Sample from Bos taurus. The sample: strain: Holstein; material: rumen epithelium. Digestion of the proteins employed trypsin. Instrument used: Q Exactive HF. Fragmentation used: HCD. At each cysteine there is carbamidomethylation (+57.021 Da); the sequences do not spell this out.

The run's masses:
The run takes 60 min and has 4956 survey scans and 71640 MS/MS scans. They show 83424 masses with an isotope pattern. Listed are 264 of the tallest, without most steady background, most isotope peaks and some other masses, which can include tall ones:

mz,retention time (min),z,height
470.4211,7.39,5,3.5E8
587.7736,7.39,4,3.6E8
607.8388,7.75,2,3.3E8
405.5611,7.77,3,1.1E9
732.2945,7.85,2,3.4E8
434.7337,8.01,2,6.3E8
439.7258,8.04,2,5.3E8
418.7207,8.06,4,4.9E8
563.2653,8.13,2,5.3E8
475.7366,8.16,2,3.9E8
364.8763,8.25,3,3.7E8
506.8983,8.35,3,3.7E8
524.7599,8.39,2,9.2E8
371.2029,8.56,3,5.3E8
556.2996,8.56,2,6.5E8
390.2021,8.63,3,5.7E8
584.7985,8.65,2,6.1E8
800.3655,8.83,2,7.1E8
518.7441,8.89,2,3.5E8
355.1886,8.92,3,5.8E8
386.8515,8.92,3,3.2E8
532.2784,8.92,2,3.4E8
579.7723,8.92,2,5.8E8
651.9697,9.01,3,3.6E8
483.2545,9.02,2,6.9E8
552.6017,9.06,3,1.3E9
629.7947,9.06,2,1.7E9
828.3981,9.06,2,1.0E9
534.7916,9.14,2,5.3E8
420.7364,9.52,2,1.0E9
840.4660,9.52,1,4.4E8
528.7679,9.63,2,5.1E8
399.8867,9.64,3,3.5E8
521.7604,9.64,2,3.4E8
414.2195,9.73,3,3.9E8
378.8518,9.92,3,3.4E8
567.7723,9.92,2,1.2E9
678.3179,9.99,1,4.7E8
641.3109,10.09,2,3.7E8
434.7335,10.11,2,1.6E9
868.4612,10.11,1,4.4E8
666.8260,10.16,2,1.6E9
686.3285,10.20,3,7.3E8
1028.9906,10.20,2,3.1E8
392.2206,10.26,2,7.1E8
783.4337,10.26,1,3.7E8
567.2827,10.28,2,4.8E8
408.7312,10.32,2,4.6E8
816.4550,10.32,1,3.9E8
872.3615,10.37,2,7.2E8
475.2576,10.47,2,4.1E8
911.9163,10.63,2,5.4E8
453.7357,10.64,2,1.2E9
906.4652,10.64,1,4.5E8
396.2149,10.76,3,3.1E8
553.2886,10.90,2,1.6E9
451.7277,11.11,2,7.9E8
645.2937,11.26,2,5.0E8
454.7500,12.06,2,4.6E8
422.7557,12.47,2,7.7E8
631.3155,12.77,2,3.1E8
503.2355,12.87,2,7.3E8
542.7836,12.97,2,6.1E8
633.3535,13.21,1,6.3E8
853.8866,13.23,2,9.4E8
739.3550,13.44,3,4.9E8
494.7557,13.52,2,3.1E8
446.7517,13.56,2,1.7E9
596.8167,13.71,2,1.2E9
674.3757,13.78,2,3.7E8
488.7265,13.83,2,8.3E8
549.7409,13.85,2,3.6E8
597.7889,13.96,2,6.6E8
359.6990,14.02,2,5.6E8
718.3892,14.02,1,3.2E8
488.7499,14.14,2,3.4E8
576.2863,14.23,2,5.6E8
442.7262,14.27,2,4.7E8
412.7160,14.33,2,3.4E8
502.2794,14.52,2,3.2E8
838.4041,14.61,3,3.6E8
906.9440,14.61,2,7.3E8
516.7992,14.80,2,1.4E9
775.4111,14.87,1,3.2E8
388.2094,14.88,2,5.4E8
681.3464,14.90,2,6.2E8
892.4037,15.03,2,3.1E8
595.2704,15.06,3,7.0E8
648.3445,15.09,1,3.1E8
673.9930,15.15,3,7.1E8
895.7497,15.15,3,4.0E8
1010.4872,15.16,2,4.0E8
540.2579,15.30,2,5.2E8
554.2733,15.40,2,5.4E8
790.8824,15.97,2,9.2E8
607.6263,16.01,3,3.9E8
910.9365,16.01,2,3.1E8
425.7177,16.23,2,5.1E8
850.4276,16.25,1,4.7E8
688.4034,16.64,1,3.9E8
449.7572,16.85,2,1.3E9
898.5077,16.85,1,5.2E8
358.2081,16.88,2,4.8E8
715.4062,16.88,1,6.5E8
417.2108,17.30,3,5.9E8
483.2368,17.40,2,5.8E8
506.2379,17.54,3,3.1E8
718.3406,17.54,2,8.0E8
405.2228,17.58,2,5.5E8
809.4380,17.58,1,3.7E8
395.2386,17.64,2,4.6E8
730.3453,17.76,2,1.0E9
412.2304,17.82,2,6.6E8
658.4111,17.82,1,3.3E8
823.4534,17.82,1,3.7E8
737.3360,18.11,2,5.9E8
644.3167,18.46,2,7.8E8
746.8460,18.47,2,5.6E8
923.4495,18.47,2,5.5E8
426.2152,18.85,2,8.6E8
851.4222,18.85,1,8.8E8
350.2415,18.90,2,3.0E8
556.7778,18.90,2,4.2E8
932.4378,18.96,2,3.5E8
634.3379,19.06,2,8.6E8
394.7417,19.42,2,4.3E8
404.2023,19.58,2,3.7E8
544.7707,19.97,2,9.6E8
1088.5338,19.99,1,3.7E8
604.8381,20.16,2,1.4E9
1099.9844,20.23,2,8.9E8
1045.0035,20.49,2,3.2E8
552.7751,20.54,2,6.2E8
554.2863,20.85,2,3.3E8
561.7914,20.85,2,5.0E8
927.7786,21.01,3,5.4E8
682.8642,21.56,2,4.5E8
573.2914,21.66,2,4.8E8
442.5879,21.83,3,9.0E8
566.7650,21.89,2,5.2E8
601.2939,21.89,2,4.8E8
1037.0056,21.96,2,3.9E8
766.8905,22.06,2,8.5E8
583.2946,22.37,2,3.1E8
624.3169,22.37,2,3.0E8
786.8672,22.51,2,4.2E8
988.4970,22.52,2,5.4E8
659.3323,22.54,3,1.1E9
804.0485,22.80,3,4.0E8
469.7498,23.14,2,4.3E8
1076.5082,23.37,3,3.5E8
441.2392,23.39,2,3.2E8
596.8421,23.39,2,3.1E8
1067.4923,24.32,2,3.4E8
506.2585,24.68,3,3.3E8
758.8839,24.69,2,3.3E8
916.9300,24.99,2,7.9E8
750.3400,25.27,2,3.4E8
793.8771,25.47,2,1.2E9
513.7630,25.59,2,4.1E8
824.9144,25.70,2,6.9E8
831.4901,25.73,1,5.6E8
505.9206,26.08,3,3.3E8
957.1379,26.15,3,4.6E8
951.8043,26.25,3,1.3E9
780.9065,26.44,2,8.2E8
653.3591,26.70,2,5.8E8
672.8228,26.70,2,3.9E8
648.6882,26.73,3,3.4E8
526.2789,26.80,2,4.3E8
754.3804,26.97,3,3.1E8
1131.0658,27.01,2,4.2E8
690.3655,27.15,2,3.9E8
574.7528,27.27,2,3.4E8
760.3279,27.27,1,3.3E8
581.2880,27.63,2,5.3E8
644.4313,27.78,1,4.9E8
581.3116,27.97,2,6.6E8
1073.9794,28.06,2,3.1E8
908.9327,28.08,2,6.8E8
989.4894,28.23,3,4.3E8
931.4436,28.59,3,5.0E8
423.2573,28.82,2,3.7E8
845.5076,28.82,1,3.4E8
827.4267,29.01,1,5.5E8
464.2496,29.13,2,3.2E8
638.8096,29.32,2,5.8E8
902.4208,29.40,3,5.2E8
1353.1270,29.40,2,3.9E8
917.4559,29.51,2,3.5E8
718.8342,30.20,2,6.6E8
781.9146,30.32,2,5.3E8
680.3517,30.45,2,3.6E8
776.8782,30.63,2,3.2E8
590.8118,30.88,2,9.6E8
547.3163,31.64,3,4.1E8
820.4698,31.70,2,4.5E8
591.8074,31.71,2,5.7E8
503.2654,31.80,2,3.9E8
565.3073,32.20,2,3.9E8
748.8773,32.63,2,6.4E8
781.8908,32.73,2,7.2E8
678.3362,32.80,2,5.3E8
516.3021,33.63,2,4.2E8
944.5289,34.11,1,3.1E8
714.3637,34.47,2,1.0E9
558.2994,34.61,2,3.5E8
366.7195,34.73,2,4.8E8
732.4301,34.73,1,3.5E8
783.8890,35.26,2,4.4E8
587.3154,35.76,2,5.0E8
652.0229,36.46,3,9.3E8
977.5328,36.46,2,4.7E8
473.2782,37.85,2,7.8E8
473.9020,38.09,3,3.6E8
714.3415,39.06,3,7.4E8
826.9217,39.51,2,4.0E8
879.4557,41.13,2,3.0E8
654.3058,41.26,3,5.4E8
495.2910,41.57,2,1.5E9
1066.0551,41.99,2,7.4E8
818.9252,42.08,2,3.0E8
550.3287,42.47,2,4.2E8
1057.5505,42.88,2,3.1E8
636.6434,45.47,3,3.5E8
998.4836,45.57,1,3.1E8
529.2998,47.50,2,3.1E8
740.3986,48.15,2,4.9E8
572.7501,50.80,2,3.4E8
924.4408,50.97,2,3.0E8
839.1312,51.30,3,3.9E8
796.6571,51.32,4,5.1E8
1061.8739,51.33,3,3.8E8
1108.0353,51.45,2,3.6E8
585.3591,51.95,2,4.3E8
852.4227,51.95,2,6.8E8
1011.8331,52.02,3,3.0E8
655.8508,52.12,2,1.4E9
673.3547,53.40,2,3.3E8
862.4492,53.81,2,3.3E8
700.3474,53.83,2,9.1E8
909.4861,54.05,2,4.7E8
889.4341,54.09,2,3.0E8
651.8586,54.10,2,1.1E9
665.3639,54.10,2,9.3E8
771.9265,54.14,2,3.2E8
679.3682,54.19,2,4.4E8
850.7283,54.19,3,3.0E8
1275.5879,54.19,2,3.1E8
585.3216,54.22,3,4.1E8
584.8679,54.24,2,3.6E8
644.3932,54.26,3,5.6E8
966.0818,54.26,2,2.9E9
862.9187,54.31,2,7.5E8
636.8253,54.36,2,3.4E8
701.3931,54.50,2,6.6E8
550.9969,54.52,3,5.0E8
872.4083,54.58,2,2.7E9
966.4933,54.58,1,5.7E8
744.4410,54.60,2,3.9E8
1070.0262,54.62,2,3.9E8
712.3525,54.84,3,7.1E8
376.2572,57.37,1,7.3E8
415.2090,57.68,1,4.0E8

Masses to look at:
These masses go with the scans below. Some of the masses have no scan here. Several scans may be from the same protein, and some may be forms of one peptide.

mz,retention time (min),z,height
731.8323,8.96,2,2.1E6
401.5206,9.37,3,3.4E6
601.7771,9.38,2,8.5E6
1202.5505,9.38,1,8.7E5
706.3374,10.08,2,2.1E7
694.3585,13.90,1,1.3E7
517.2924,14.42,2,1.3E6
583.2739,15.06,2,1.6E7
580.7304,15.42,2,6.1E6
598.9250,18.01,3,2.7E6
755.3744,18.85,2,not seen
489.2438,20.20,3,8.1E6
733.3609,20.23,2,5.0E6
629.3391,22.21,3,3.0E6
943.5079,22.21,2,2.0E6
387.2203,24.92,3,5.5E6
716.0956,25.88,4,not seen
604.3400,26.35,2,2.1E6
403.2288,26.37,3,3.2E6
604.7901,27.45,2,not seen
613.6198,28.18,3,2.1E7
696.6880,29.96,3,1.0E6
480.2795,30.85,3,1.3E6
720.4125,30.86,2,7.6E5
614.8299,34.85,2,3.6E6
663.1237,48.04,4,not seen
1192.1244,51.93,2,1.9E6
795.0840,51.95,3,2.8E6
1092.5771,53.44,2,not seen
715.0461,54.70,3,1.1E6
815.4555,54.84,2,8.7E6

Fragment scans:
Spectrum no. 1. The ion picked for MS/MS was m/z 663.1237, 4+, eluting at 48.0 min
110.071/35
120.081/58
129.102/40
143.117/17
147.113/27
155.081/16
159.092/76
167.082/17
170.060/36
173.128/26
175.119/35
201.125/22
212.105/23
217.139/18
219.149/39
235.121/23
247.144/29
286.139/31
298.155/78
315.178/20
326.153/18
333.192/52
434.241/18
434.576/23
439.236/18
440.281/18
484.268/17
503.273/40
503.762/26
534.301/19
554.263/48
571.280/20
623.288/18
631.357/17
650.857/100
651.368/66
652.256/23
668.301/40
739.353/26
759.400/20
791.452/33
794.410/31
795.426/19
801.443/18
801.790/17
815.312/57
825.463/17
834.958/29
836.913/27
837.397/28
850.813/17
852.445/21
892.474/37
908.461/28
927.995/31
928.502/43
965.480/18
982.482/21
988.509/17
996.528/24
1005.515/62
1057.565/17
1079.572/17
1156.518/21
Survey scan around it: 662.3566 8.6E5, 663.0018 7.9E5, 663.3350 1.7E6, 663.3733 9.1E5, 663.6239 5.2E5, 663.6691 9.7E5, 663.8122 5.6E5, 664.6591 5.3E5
Match: VFLALLHADSPAIPHVPARPELER picked at isotope +1
ID confidence: probable
Runners-up: n/a
Protein: Tubulin-specific chaperone D (TBCD, Q28205)
What each peak is: y11++ = 650.857, F immonium = 120.081, y17++ 13C = 928.502, a2 = 219.149, y16++ = 892.474, H immonium = 110.071, y1 = 175.119, y14++ = 791.452, y17++ = 927.995, y15++ = 834.958, b2 = 247.144, y18++ = 996.528, y11+++ 13C = 434.576, b10++ = 534.301, y11+++ = 434.241, y22+++ = 801.443, b23+++ = 825.463, y8++ = 484.268

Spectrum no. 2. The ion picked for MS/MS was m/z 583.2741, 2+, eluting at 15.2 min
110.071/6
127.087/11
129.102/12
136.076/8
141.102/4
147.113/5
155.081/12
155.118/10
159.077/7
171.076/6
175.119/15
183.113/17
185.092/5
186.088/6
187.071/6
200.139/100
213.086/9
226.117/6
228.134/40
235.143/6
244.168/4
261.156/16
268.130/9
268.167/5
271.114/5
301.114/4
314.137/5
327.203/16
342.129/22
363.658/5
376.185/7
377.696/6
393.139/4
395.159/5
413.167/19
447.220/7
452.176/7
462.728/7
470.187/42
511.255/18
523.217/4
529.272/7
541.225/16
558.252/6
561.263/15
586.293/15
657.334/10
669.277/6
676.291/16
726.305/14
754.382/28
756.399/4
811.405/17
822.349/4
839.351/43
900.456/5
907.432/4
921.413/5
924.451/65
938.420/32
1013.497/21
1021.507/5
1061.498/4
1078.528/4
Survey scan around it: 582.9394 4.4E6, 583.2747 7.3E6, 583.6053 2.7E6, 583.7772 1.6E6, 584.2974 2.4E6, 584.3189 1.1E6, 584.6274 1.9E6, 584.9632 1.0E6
Match: NLVYDNADNK
ID confidence: secure
Runners-up: n/a
Protein: Plakophilin-3 (PKP3, Q08DQ0)
What each peak is: a2 = 200.139, y7 = 839.351, b2 = 228.134, y8 = 938.420, y2 = 261.156, y6 = 676.291, b3 = 327.203, y5 = 561.263, y1-H2O = 129.102, Y immonium = 136.076, y4 = 447.220, y3 = 376.185, y1 = 147.113, int DNA = 301.114, int YDN = 393.139

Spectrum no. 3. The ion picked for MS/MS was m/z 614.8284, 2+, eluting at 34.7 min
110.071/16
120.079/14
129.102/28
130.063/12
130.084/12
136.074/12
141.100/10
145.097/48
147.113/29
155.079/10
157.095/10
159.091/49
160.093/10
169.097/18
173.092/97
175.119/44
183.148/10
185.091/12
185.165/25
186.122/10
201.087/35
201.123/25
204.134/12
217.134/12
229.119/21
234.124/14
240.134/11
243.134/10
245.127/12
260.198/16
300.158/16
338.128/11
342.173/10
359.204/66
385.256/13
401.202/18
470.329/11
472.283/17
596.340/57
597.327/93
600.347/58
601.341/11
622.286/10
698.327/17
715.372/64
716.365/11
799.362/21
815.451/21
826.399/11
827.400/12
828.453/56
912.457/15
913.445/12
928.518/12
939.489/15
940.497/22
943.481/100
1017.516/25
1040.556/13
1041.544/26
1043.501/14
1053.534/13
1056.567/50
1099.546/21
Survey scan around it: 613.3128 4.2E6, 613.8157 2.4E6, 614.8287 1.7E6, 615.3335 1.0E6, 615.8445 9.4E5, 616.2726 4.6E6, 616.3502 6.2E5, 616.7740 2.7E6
Match: TALDLDQIPSR
ID confidence: secure
Runners-up: n/a
Protein: Leucine-rich PPR motif-containing protein, mitochondrial (LRPPRC, A0AAA9SR44)
What each peak is: y8 = 943.481, b2 = 173.092, y3 = 359.204, y6 = 715.372, y5 = 600.347, y7 = 828.453, y9 = 1056.567, a2 = 145.097, y1 = 175.119, int LD-CO = 201.123, int LD = 229.119, b4 = 401.202, y4 = 472.283, int ALD = 300.158, int PS = 185.091, y2-NH3 = 245.127, y3-NH3 = 342.173, int PS-CO = 157.095, b2-H2O = 155.079

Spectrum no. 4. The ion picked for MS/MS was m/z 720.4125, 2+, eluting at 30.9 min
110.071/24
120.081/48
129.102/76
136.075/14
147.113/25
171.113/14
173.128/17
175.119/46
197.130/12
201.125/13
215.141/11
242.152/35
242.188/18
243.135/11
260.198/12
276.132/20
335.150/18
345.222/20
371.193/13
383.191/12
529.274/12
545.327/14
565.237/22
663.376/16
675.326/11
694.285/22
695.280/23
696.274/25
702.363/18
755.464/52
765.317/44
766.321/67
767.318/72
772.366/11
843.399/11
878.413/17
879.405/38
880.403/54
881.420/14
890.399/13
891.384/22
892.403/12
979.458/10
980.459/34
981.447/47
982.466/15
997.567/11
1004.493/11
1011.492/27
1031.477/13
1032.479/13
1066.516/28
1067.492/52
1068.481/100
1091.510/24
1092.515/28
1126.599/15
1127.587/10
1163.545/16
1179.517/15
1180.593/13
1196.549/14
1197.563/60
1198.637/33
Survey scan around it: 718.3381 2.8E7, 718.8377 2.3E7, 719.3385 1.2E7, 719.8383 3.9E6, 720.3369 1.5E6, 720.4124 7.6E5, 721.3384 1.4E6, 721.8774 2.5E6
Match: LKAENQPIGDILK picked at isotope +1
ID confidence: favoured
Runners-up: n/a
Protein: Leucine-rich PPR motif-containing protein, mitochondrial (LRPPRC, A0AAA9SR44), if the peptide is right
What each peak is: y1-H2O = 129.102, y7 = 755.464, y1 = 147.113, b2 = 242.188, y12++ = 663.376, y10 = 1126.599, y5 = 545.327, y2 = 260.198, y9 = 997.567

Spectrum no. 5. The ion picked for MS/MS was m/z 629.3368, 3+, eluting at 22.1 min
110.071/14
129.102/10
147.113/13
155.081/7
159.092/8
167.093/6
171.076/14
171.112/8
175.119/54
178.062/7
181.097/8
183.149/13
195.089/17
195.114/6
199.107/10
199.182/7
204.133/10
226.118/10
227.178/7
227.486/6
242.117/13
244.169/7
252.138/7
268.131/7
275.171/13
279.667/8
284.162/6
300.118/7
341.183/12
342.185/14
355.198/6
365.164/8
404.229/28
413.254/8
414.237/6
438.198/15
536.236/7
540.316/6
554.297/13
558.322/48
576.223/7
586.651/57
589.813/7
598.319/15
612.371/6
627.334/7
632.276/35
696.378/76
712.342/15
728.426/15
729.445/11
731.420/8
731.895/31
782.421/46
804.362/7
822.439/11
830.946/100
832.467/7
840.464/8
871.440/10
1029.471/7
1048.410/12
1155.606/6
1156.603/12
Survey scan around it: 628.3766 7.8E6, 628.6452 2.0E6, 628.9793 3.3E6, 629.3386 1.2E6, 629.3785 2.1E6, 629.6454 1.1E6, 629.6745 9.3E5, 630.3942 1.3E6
Match: GAPPTAPVPARPVSFHER
ID confidence: probable
Runners-up: n/a
Protein: Plakophilin-3 (PKP3, Q08DQ0)
What each peak is: y15++ = 830.946, y12++ = 696.378, y16+++ = 586.651, y1 = 175.119, y14++ = 782.421, y13++ = 731.895, y10++ = 598.319, H immonium = 110.071, y15+++ = 554.297, y15-NH3++ = 822.439, b3 = 226.118, y7 = 871.440, int PVS = 284.162

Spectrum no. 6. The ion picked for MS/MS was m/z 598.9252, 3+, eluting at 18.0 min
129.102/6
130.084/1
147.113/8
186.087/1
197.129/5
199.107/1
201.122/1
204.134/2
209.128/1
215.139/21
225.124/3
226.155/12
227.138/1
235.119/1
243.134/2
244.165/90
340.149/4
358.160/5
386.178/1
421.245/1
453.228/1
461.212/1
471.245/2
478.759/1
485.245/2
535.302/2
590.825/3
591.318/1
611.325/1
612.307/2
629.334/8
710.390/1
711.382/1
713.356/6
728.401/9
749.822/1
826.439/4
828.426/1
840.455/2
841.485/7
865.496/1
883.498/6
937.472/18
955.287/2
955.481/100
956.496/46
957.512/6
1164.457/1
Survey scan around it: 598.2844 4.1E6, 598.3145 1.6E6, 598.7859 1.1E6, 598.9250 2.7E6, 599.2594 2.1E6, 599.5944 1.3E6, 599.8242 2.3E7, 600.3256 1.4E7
Match: APEPHVEEDDDELDGK
ID confidence: uncertain
Runners-up: n/a
Protein: Rho GDP-dissociation inhibitor 2 (ARHGDIB, Q9TU03), if the peptide is right
What each peak is: y1 = 147.113, y1-H2O = 129.102, y2 = 204.134, y1-NH3 = 130.084, y10 = 1164.457

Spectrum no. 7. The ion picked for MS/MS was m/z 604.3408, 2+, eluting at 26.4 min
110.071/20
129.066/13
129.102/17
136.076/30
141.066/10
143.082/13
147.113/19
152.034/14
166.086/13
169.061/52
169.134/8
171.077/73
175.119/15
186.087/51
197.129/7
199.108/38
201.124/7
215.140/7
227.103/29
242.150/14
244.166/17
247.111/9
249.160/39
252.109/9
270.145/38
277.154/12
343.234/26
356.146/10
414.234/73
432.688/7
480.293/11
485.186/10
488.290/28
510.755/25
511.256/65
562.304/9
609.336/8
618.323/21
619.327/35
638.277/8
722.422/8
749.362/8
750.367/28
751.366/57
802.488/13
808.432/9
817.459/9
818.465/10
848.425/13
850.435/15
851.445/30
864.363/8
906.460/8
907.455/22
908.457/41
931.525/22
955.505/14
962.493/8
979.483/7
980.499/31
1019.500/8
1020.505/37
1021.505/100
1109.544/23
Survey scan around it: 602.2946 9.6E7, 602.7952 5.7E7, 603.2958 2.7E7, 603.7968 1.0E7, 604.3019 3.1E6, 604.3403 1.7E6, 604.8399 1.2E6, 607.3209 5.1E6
Match: YLESVKPLMK
ID confidence: probable
Runners-up: n/a
Protein: Carnitine O-palmitoyltransferase 1, muscle isoform (CPT1A, A0A3Q1M507)
What each peak is: a2 = 249.160, Y immonium = 136.076, y4 = 488.290, y8 = 931.525, y1 = 147.113, y1-H2O = 129.102, y7 = 802.488, b2 = 277.154

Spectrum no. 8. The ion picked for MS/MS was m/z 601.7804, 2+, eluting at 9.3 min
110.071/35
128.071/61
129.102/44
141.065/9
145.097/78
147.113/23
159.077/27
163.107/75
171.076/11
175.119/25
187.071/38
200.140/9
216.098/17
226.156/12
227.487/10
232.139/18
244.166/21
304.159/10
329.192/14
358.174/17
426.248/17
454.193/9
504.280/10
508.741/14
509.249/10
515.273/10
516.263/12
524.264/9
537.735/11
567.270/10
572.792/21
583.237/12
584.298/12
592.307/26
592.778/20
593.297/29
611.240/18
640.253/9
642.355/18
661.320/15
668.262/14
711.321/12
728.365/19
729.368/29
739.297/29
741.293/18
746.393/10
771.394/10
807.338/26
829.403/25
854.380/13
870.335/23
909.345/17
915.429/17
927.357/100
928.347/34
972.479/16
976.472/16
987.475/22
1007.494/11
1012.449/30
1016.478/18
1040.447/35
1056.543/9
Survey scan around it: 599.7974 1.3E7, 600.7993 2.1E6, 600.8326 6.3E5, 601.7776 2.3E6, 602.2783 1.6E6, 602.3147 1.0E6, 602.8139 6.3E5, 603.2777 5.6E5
Match: SQAGMSSGAPPGR
ID confidence: probable
Runners-up: n/a
Protein: Nuclear mitotic apparatus protein 1 (NUMA1, A0ABI0P0E9)
What each peak is: y1 = 175.119, y11 = 987.475, parent-H2O++ = 592.778, y8 = 728.365, y2 = 232.139, y4 = 426.248, b2 = 216.098, y3 = 329.192

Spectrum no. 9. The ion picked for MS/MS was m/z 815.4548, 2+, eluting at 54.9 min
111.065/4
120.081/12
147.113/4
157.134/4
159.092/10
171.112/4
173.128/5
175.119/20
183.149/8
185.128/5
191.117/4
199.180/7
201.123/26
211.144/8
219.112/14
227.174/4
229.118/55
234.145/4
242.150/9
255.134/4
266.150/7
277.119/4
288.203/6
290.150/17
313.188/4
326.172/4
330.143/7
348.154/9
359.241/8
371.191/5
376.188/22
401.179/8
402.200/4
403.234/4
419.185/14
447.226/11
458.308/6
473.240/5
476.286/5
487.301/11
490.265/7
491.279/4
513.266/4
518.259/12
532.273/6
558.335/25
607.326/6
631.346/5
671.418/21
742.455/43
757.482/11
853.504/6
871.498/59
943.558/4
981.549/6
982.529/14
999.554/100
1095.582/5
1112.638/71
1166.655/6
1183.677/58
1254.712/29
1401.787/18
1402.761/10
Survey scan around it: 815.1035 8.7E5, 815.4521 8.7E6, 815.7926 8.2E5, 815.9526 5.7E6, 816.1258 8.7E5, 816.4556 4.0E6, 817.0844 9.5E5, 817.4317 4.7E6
Match: VEFAALQEALAQALR
ID confidence: secure
Runners-up: n/a
Protein: Nuclear mitotic apparatus protein 1 (NUMA1, A0ABI0P0E9)
What each peak is: y9 = 999.554, y10 = 1112.638, y8 = 871.498, y11 = 1183.677, b2 = 229.118, y7 = 742.455, y12 = 1254.712, a2 = 201.123, y5 = 558.335, b3 = 376.188, y6 = 671.418, y1 = 175.119, y13 = 1401.787, int FAA = 290.150, int FA = 219.112, y9-NH3 = 982.529, F immonium = 120.081, b5 = 518.259, b4 = 447.226, y4 = 487.301, int EFA = 348.154, int LQ = 242.150, y3 = 359.241, int EFA-H2O = 330.143, a5 = 490.265, y11-NH3 = 1166.655, y9-H2O = 981.549, y2 = 288.203, b6 = 631.346, int LQE = 371.191, int AL = 185.128, int ALQ = 313.188, int AL-CO = 157.134, y9-H2O++ = 491.279, int FA-CO = 191.117, int EF = 277.119, int FAAL = 403.234

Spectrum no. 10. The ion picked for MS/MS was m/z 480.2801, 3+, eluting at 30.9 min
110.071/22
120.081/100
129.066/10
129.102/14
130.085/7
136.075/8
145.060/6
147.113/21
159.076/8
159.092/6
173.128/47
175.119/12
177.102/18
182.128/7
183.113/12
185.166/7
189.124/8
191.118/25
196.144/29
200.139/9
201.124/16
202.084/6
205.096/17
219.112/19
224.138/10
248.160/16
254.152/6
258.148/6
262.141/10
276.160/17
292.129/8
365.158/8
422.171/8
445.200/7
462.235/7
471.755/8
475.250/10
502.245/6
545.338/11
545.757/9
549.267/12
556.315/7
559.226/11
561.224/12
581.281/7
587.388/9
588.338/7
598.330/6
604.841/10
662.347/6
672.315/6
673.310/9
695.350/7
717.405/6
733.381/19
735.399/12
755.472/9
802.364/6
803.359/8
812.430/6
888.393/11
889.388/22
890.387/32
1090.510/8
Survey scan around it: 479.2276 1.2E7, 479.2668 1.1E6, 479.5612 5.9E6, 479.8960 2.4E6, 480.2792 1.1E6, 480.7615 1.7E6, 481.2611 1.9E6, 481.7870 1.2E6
Match: LKAENQPIGDILK
ID confidence: probable
Runners-up: n/a
Protein: Leucine-rich PPR motif-containing protein, mitochondrial (LRPPRC, A0AAA9SR44)
What each peak is: y1 = 147.113, y1-H2O = 129.102, y5 = 545.338, y7 = 755.472, b5 = 556.315, y1-NH3 = 130.085

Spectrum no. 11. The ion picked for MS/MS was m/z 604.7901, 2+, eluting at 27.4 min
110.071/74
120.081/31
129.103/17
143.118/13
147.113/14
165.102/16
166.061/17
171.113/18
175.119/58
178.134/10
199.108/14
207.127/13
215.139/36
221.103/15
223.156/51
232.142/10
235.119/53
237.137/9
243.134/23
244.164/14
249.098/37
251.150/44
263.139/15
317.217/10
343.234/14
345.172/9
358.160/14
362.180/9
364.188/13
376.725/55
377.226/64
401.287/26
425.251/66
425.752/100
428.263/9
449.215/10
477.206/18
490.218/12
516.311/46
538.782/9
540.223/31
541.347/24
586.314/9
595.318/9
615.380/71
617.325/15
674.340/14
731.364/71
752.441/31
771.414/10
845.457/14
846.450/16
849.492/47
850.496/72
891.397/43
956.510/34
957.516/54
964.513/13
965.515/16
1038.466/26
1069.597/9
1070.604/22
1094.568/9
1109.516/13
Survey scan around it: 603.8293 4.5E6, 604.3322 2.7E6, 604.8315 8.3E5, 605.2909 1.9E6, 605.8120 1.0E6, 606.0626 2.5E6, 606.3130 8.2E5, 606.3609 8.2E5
Match: VAFCGAIEEGR
ID confidence: secure
Runners-up: n/a
Protein: Aldehyde dehydrogenase family 16 member A1 (ALDH16A1, A6QR56)
What each peak is: y7 = 731.364, y1 = 175.119, y8 = 891.397, F immonium = 120.081, y9 = 1038.466, b2 = 171.113, y6 = 674.340, a2 = 143.118, y10 = 1109.516, y4 = 490.218, y2 = 232.142
Looks chimeric with: LEDPHVDIIR (2+, m/z 603.83): b2 = 243.134, b3 = 358.160, y3 = 401.287, y4 = 516.311, y5 = 615.380, y6 = 752.441, y7 = 849.492, y8 = 964.513

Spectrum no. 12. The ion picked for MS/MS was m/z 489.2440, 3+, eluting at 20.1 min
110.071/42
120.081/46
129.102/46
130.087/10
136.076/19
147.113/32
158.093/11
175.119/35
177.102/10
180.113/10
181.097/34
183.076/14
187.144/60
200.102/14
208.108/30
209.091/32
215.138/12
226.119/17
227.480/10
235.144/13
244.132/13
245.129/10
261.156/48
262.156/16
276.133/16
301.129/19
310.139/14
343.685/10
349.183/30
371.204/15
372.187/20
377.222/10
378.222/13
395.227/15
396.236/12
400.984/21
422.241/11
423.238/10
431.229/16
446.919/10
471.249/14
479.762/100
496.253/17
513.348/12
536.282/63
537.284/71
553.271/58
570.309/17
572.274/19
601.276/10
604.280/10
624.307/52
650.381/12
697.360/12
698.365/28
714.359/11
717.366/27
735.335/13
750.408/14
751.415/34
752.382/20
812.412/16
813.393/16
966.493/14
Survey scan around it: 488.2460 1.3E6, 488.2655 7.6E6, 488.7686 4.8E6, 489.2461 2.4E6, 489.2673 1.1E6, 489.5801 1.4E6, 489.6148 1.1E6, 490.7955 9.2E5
Match: AQYHTLQAGFSSR
ID confidence: secure
Runners-up: n/a
Protein: Plakophilin-3 (PKP3, Q08DQ0)
What each peak is: y5 = 553.271, y6 = 624.307, F immonium = 120.081, H immonium = 110.071, y1 = 175.119, y3 = 349.183, y7 = 752.382, Y immonium = 136.076, y4 = 496.253, int AGF = 276.133, y2 = 262.156, b2-NH3 = 183.076, b2 = 200.102, y9 = 966.493, y7-NH3 = 735.335, y1-NH3 = 158.093, b6 = 714.359, b5 = 601.276

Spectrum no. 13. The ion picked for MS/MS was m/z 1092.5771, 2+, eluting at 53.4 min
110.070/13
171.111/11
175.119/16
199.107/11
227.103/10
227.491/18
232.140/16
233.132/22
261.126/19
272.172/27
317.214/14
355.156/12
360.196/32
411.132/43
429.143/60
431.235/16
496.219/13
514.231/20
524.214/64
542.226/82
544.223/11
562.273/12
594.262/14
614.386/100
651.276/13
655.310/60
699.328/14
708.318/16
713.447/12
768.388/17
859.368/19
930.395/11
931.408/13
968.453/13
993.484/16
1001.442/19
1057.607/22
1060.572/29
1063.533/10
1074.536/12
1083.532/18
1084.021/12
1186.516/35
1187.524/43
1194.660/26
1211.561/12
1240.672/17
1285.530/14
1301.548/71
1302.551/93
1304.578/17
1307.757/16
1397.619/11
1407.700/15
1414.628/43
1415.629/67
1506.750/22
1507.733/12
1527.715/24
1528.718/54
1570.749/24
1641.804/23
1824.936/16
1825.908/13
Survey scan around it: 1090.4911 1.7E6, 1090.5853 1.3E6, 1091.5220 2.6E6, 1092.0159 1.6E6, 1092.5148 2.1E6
Match: M[Oxidation]LVSSEDVLHSWAVPSLGLK
ID confidence: probable
Runners-up: n/a
Protein: Cytochrome c oxidase subunit 2 (MT-CO2, P68530)
What each peak is: y6 = 614.386, b3 = 360.196, parent-CH4SO++ = 1060.572, y11 = 1194.660, b14 = 1570.749, b14-CH4SO = 1506.750, a2 = 233.132, y10 = 1057.607, b2 = 261.126, y12 = 1307.757, y17 = 1824.936, y3 = 317.214, H immonium = 110.070, y7 = 713.447, b10-CH4SO = 1063.533

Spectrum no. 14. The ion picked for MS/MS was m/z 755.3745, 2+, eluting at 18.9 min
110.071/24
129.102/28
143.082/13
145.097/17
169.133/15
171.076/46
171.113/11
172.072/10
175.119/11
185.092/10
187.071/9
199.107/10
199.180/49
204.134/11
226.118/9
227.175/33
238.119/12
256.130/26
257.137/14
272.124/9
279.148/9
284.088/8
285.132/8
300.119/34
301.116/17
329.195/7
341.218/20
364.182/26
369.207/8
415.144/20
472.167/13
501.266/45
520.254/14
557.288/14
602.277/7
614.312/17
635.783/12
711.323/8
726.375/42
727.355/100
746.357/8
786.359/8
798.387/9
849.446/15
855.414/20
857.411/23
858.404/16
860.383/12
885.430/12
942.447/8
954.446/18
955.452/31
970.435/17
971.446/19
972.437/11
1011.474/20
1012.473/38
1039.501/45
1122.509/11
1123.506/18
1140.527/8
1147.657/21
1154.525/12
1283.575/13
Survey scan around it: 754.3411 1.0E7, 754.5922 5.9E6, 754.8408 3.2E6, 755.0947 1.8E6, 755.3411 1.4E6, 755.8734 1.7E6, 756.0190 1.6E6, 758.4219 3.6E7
Match: ILEDPSEPQPGEAK
ID confidence: secure
Runners-up: n/a
Protein: Carnitine O-palmitoyltransferase 1, muscle isoform (CPT1A, A0A3Q1M507)
What each peak is: a2 = 199.180, y5 = 501.266, y10 = 1039.501, y7 = 726.375, int DPS = 300.119, b2 = 227.175, y1-H2O = 129.102, y8 = 855.414, y10++ = 520.254, y12 = 1283.575, y11 = 1154.525, parent-H2O++ = 746.357, y9 = 942.447

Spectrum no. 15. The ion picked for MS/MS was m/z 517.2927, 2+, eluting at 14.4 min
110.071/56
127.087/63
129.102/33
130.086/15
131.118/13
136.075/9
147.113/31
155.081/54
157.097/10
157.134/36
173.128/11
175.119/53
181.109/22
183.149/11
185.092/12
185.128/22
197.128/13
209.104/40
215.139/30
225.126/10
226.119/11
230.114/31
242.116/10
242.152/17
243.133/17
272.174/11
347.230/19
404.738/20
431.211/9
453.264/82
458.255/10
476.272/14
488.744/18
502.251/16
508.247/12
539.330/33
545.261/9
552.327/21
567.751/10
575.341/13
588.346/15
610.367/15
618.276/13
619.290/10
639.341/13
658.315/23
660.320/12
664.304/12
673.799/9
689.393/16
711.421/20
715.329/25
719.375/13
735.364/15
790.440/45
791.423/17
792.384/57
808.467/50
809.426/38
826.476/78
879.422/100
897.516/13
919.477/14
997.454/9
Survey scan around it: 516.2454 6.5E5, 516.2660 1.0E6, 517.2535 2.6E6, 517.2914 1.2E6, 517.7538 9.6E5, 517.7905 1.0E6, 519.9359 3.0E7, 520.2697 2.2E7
Compared with scan 5, the neutral mass is about 852.42 Da lighter. Recurring here: that scan's b3 and y1. Moved by the same mass, divided by the ion's charge: that scan's y15++ to 404.738 (y8++ here).
Match: GAPPTAPVPAR
ID confidence: secure
Runners-up: n/a
Protein: Plakophilin-3 (PKP3, Q08DQ0)
What each peak is: y9++ = 453.264, y1 = 175.119, y8 = 808.467, y5 = 539.330, y8++ = 404.738, y7 = 711.421, y6 = 610.367, b3 = 226.119

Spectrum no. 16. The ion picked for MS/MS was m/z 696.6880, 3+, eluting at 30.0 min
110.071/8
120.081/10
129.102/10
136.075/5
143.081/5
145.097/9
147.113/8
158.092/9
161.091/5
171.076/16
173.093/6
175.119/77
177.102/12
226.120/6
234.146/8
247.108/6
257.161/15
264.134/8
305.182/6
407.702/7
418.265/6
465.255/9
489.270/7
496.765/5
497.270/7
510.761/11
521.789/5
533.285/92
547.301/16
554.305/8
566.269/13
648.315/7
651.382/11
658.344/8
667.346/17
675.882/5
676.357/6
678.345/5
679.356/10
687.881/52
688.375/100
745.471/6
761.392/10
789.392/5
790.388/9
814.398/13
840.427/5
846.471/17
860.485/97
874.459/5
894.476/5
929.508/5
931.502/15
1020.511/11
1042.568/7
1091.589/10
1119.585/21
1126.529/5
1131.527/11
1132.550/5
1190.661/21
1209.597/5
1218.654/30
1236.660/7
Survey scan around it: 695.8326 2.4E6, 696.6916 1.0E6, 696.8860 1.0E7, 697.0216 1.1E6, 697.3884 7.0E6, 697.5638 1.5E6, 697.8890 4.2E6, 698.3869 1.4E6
Match: TANKDHLVTAYNHLFESK
ID confidence: probable
Runners-up: n/a
Protein: Peptidyl-prolyl cis-trans isomerase FKBP3 (FKBP3, P26884)
What each peak is: F immonium = 120.081, y1-H2O = 129.102, a2 = 145.097, y2 = 234.146, y1 = 147.113, H immonium = 110.071, b2 = 173.093, y7 = 874.459, y10 = 1209.597, Y immonium = 136.075

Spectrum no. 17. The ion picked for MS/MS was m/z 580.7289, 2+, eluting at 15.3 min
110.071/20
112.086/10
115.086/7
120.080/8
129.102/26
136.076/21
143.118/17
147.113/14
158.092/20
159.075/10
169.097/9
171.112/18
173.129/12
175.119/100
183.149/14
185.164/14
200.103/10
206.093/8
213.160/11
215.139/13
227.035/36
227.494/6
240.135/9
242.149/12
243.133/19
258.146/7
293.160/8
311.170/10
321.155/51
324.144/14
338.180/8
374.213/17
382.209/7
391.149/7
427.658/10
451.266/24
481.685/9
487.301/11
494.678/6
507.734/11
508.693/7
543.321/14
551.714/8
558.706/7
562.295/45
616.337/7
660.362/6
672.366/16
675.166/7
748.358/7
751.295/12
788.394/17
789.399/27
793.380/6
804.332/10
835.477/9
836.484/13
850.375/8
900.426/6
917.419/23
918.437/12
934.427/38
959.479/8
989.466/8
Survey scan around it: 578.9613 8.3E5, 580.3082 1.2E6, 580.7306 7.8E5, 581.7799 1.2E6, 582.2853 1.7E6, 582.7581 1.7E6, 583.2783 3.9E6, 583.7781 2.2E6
Match: no reliable match

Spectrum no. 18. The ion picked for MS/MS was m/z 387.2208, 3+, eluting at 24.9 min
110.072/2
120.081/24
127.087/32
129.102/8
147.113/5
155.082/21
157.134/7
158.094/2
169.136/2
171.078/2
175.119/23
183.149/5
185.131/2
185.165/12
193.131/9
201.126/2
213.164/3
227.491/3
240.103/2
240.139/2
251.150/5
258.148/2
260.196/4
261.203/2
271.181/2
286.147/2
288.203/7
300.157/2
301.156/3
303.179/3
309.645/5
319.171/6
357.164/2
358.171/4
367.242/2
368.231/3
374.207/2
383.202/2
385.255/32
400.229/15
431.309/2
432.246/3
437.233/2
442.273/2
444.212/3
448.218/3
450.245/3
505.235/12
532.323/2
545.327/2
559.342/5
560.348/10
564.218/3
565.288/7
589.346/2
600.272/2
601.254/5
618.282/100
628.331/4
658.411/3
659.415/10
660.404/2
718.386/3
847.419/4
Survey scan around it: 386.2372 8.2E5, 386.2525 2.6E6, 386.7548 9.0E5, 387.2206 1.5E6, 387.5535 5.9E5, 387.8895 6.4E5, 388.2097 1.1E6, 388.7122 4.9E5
Match: ALKEEGFPIR
ID confidence: secure
Runners-up: n/a
Protein: Leucine-rich PPR motif-containing protein, mitochondrial (LRPPRC, A0AAA9SR44)
What each peak is: y3 = 385.255, F immonium = 120.081, y1 = 175.119, y3++ = 193.131, y2 = 288.203, a2 = 157.134, b6 = 628.331, y7 = 847.419, y3-NH3 = 368.231, y6 = 718.386, y5 = 589.346, y4-NH3++ = 258.148, b4 = 442.273, y4 = 532.323, y1-NH3 = 158.094, b2 = 185.131, y2-NH3 = 271.181, y3-H2O = 367.242

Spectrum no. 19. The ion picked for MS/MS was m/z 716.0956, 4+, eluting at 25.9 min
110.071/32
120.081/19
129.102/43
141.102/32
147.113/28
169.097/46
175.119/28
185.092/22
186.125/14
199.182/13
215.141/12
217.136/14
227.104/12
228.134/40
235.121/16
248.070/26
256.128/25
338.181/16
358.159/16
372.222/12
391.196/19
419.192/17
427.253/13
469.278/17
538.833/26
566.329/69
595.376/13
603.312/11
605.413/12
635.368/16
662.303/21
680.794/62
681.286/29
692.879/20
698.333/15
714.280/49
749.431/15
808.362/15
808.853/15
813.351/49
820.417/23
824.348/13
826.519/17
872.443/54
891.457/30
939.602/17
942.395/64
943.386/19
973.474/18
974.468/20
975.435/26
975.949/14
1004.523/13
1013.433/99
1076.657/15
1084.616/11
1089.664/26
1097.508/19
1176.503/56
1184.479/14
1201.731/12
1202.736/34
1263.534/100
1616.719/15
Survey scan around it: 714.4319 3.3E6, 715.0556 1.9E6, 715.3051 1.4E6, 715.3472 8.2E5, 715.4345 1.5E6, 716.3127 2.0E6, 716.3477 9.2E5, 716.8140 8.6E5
Match: APEPHVEEDDDELDGKLNYKPPPQK picked at isotope +1
ID confidence: probable
Runners-up: n/a
Protein: Rho GDP-dissociation inhibitor 2 (ARHGDIB, Q9TU03)
What each peak is: y5 = 566.329, b2 = 169.097, y1-H2O = 129.102, a2 = 141.102, H immonium = 110.071, y1 = 147.113, y12++ = 692.879, y4 = 469.278, y11++ = 635.368, y13++ = 749.431, y3 = 372.222, y9 = 1084.616

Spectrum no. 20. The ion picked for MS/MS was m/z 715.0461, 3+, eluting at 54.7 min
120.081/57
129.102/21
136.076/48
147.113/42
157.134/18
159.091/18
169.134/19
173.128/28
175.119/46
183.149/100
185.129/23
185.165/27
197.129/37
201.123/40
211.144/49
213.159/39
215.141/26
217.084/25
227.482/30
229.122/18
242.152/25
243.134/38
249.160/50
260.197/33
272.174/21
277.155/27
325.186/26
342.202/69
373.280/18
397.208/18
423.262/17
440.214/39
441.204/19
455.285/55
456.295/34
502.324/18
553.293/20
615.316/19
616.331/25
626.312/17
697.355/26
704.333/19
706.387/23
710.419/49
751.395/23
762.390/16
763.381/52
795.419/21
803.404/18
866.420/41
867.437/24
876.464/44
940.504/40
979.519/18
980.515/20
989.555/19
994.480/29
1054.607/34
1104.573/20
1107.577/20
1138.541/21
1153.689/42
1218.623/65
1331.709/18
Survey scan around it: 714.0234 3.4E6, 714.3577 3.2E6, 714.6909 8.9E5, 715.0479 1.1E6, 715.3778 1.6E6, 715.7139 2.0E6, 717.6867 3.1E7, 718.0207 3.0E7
Match: LADPVEAVLQLQDCGVFIR
ID confidence: probable
Runners-up: n/a
Protein: Nuclear mitotic apparatus protein 1 (NUMA1, A0ABI0P0E9)
What each peak is: F immonium = 120.081, y1 = 175.119, y7 = 866.420, y8 = 994.480, b2 = 185.129, y6 = 751.395, b8 = 795.419, y9 = 1107.577, a2 = 157.134, b4 = 397.208

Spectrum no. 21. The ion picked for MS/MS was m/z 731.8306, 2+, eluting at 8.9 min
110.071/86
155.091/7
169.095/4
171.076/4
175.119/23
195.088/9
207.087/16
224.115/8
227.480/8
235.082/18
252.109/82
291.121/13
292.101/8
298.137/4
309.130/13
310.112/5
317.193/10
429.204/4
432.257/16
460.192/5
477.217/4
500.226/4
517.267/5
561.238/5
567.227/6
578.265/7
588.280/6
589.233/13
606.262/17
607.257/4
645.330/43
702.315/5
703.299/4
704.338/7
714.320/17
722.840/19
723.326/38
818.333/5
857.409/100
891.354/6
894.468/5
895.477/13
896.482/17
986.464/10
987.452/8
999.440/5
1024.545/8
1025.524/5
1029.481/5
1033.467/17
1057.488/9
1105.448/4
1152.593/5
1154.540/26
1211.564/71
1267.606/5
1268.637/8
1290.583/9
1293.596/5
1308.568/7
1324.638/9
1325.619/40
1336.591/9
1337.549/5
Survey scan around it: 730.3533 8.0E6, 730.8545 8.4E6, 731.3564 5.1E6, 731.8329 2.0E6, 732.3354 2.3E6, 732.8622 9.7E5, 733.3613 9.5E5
Match: HNGPAEPDGAAEAAR
ID confidence: probable
Runners-up: n/a
Protein: Plakophilin-3 (PKP3, Q08DQ0)
What each peak is: y9 = 857.409, H immonium = 110.071, b2 = 252.109, y13 = 1211.564, y7 = 645.330, y14 = 1325.619, parent-NH3++ = 723.326, y12 = 1154.540, y1 = 175.119, parent-H2O++ = 722.840, b2-NH3 = 235.082, b6 = 606.262, b6-NH3 = 589.233, b3 = 309.130, b3-H2O = 291.121, y3 = 317.193, y10 = 986.464, y11 = 1057.488, b3-NH3 = 292.101, a2 = 224.115, y14-NH3 = 1308.568, a6 = 578.265, b5-NH3 = 460.192, b8 = 818.333, y5 = 517.267, int PAE = 298.137, int PA = 169.095, y9++ = 429.204, b5 = 477.217

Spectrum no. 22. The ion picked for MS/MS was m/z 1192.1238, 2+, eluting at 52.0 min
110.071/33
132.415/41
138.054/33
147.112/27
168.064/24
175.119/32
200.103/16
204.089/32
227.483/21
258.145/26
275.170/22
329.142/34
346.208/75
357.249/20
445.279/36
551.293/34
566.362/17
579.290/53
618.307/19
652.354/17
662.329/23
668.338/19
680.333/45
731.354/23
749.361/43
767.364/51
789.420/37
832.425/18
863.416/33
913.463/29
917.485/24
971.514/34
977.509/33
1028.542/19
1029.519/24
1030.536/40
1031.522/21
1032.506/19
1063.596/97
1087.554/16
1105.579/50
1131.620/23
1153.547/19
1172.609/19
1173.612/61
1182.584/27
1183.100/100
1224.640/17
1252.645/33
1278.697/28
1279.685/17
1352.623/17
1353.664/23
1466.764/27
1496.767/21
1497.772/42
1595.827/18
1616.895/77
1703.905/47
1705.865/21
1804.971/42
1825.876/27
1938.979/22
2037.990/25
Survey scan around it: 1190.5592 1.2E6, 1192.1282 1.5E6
Match: EAQLHTSPLQFTLQCALVAQK
ID confidence: secure
Runners-up: n/a
Protein: Leucine-rich PPR motif-containing protein, mitochondrial (LRPPRC, A0AAA9SR44)
What each peak is: parent-H2O++ = 1183.100, y14 = 1616.895, y3 = 346.208, b5 = 579.290, b7 = 767.364, b10 = 1105.579, y15 = 1703.905, b6 = 680.333, b7-H2O = 749.361, y16 = 1804.971, y7 = 789.420, y4 = 445.279, y17++ = 971.514, b3 = 329.142, a5 = 551.293, H immonium = 110.071, b11 = 1252.645, b9 = 977.509, b16++ = 913.463, y11 = 1278.697, b16 = 1825.876, y1 = 147.112, b13 = 1466.764, y2-NH3 = 258.145, y8 = 917.485, b12 = 1353.664, b6-H2O = 662.329, y10 = 1131.620, y2 = 275.170, b17 = 1938.979, b11-NH3++ = 618.307, b12-H2O++ = 668.338, a11 = 1224.640, b10-H2O = 1087.554, int AQ = 200.103

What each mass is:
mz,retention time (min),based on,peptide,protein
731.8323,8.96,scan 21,HNGPAEPDGAAEAAR,PKP3
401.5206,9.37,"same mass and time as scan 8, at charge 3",SQAGMSSGAPPGR,NUMA1
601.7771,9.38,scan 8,SQAGMSSGAPPGR,NUMA1
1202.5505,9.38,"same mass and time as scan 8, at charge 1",SQAGMSSGAPPGR,NUMA1
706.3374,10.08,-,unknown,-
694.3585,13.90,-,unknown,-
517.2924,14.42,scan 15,GAPPTAPVPAR,PKP3
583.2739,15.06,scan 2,NLVYDNADNK,PKP3
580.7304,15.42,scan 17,unknown,-
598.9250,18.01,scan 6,APEPHVEEDDDELDGK (uncertain),"ARHGDIB, if the peptide is right"
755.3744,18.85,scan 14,ILEDPSEPQPGEAK,CPT1A
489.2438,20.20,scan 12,AQYHTLQAGFSSR,PKP3
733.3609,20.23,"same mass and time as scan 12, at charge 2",AQYHTLQAGFSSR,PKP3
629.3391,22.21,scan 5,GAPPTAPVPARPVSFHER,PKP3
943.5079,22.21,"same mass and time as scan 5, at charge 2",GAPPTAPVPARPVSFHER,PKP3
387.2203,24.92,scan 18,ALKEEGFPIR,LRPPRC
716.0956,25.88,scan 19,APEPHVEEDDDELDGKLNYKPPPQK picked at isotope +1,ARHGDIB
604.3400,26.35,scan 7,YLESVKPLMK,CPT1A
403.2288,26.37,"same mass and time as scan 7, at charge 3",YLESVKPLMK,CPT1A
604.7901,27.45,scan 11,VAFCGAIEEGR,ALDH16A1
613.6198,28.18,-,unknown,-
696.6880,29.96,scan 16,TANKDHLVTAYNHLFESK,FKBP3
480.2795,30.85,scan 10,LKAENQPIGDILK,LRPPRC
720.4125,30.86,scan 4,LKAENQPIGDILK picked at isotope +1 (uncertain),"LRPPRC, if the peptide is right"
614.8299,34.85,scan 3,TALDLDQIPSR,LRPPRC
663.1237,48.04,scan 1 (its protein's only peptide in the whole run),VFLALLHADSPAIPHVPARPELER picked at isotope +1,TBCD (rests on one peptide)
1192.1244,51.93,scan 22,EAQLHTSPLQFTLQCALVAQK,LRPPRC
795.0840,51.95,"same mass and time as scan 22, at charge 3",EAQLHTSPLQFTLQCALVAQK,LRPPRC
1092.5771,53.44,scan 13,M[Oxidation]LVSSEDVLHSWAVPSLGLK,MT-CO2
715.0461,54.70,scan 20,LADPVEAVLQLQDCGVFIR,NUMA1
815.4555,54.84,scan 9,VEFAALQEALAQALR,NUMA1

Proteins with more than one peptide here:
- Scans 2, 5, 12, 15 and 21: 5 peptides of Plakophilin-3 (PKP3, Q08DQ0). These scans cover residues 63-77, 82-94, 149-166 and 384-393 of its 793 residues.
- Scans 3, 10, 18 and 22: 4 peptides of Leucine-rich PPR motif-containing protein, mitochondrial (LRPPRC, A0AAA9SR44). These scans cover residues 400-420, 430-439, 682-694 and 1139-1149 of its 1404 residues. Scan 4 may belong here too.
- Scans 7 and 14: 2 peptides of Carnitine O-palmitoyltransferase 1, muscle isoform (CPT1A, A0A3Q1M507). These scans cover residues 186-195 and 366-379 of its 773 residues.
- Scans 8, 9 and 20: 3 peptides of Nuclear mitotic apparatus protein 1 (NUMA1, A0ABI0P0E9). These scans cover residues 20-38, 1042-1056 and 1885-1897 of its 2114 residues.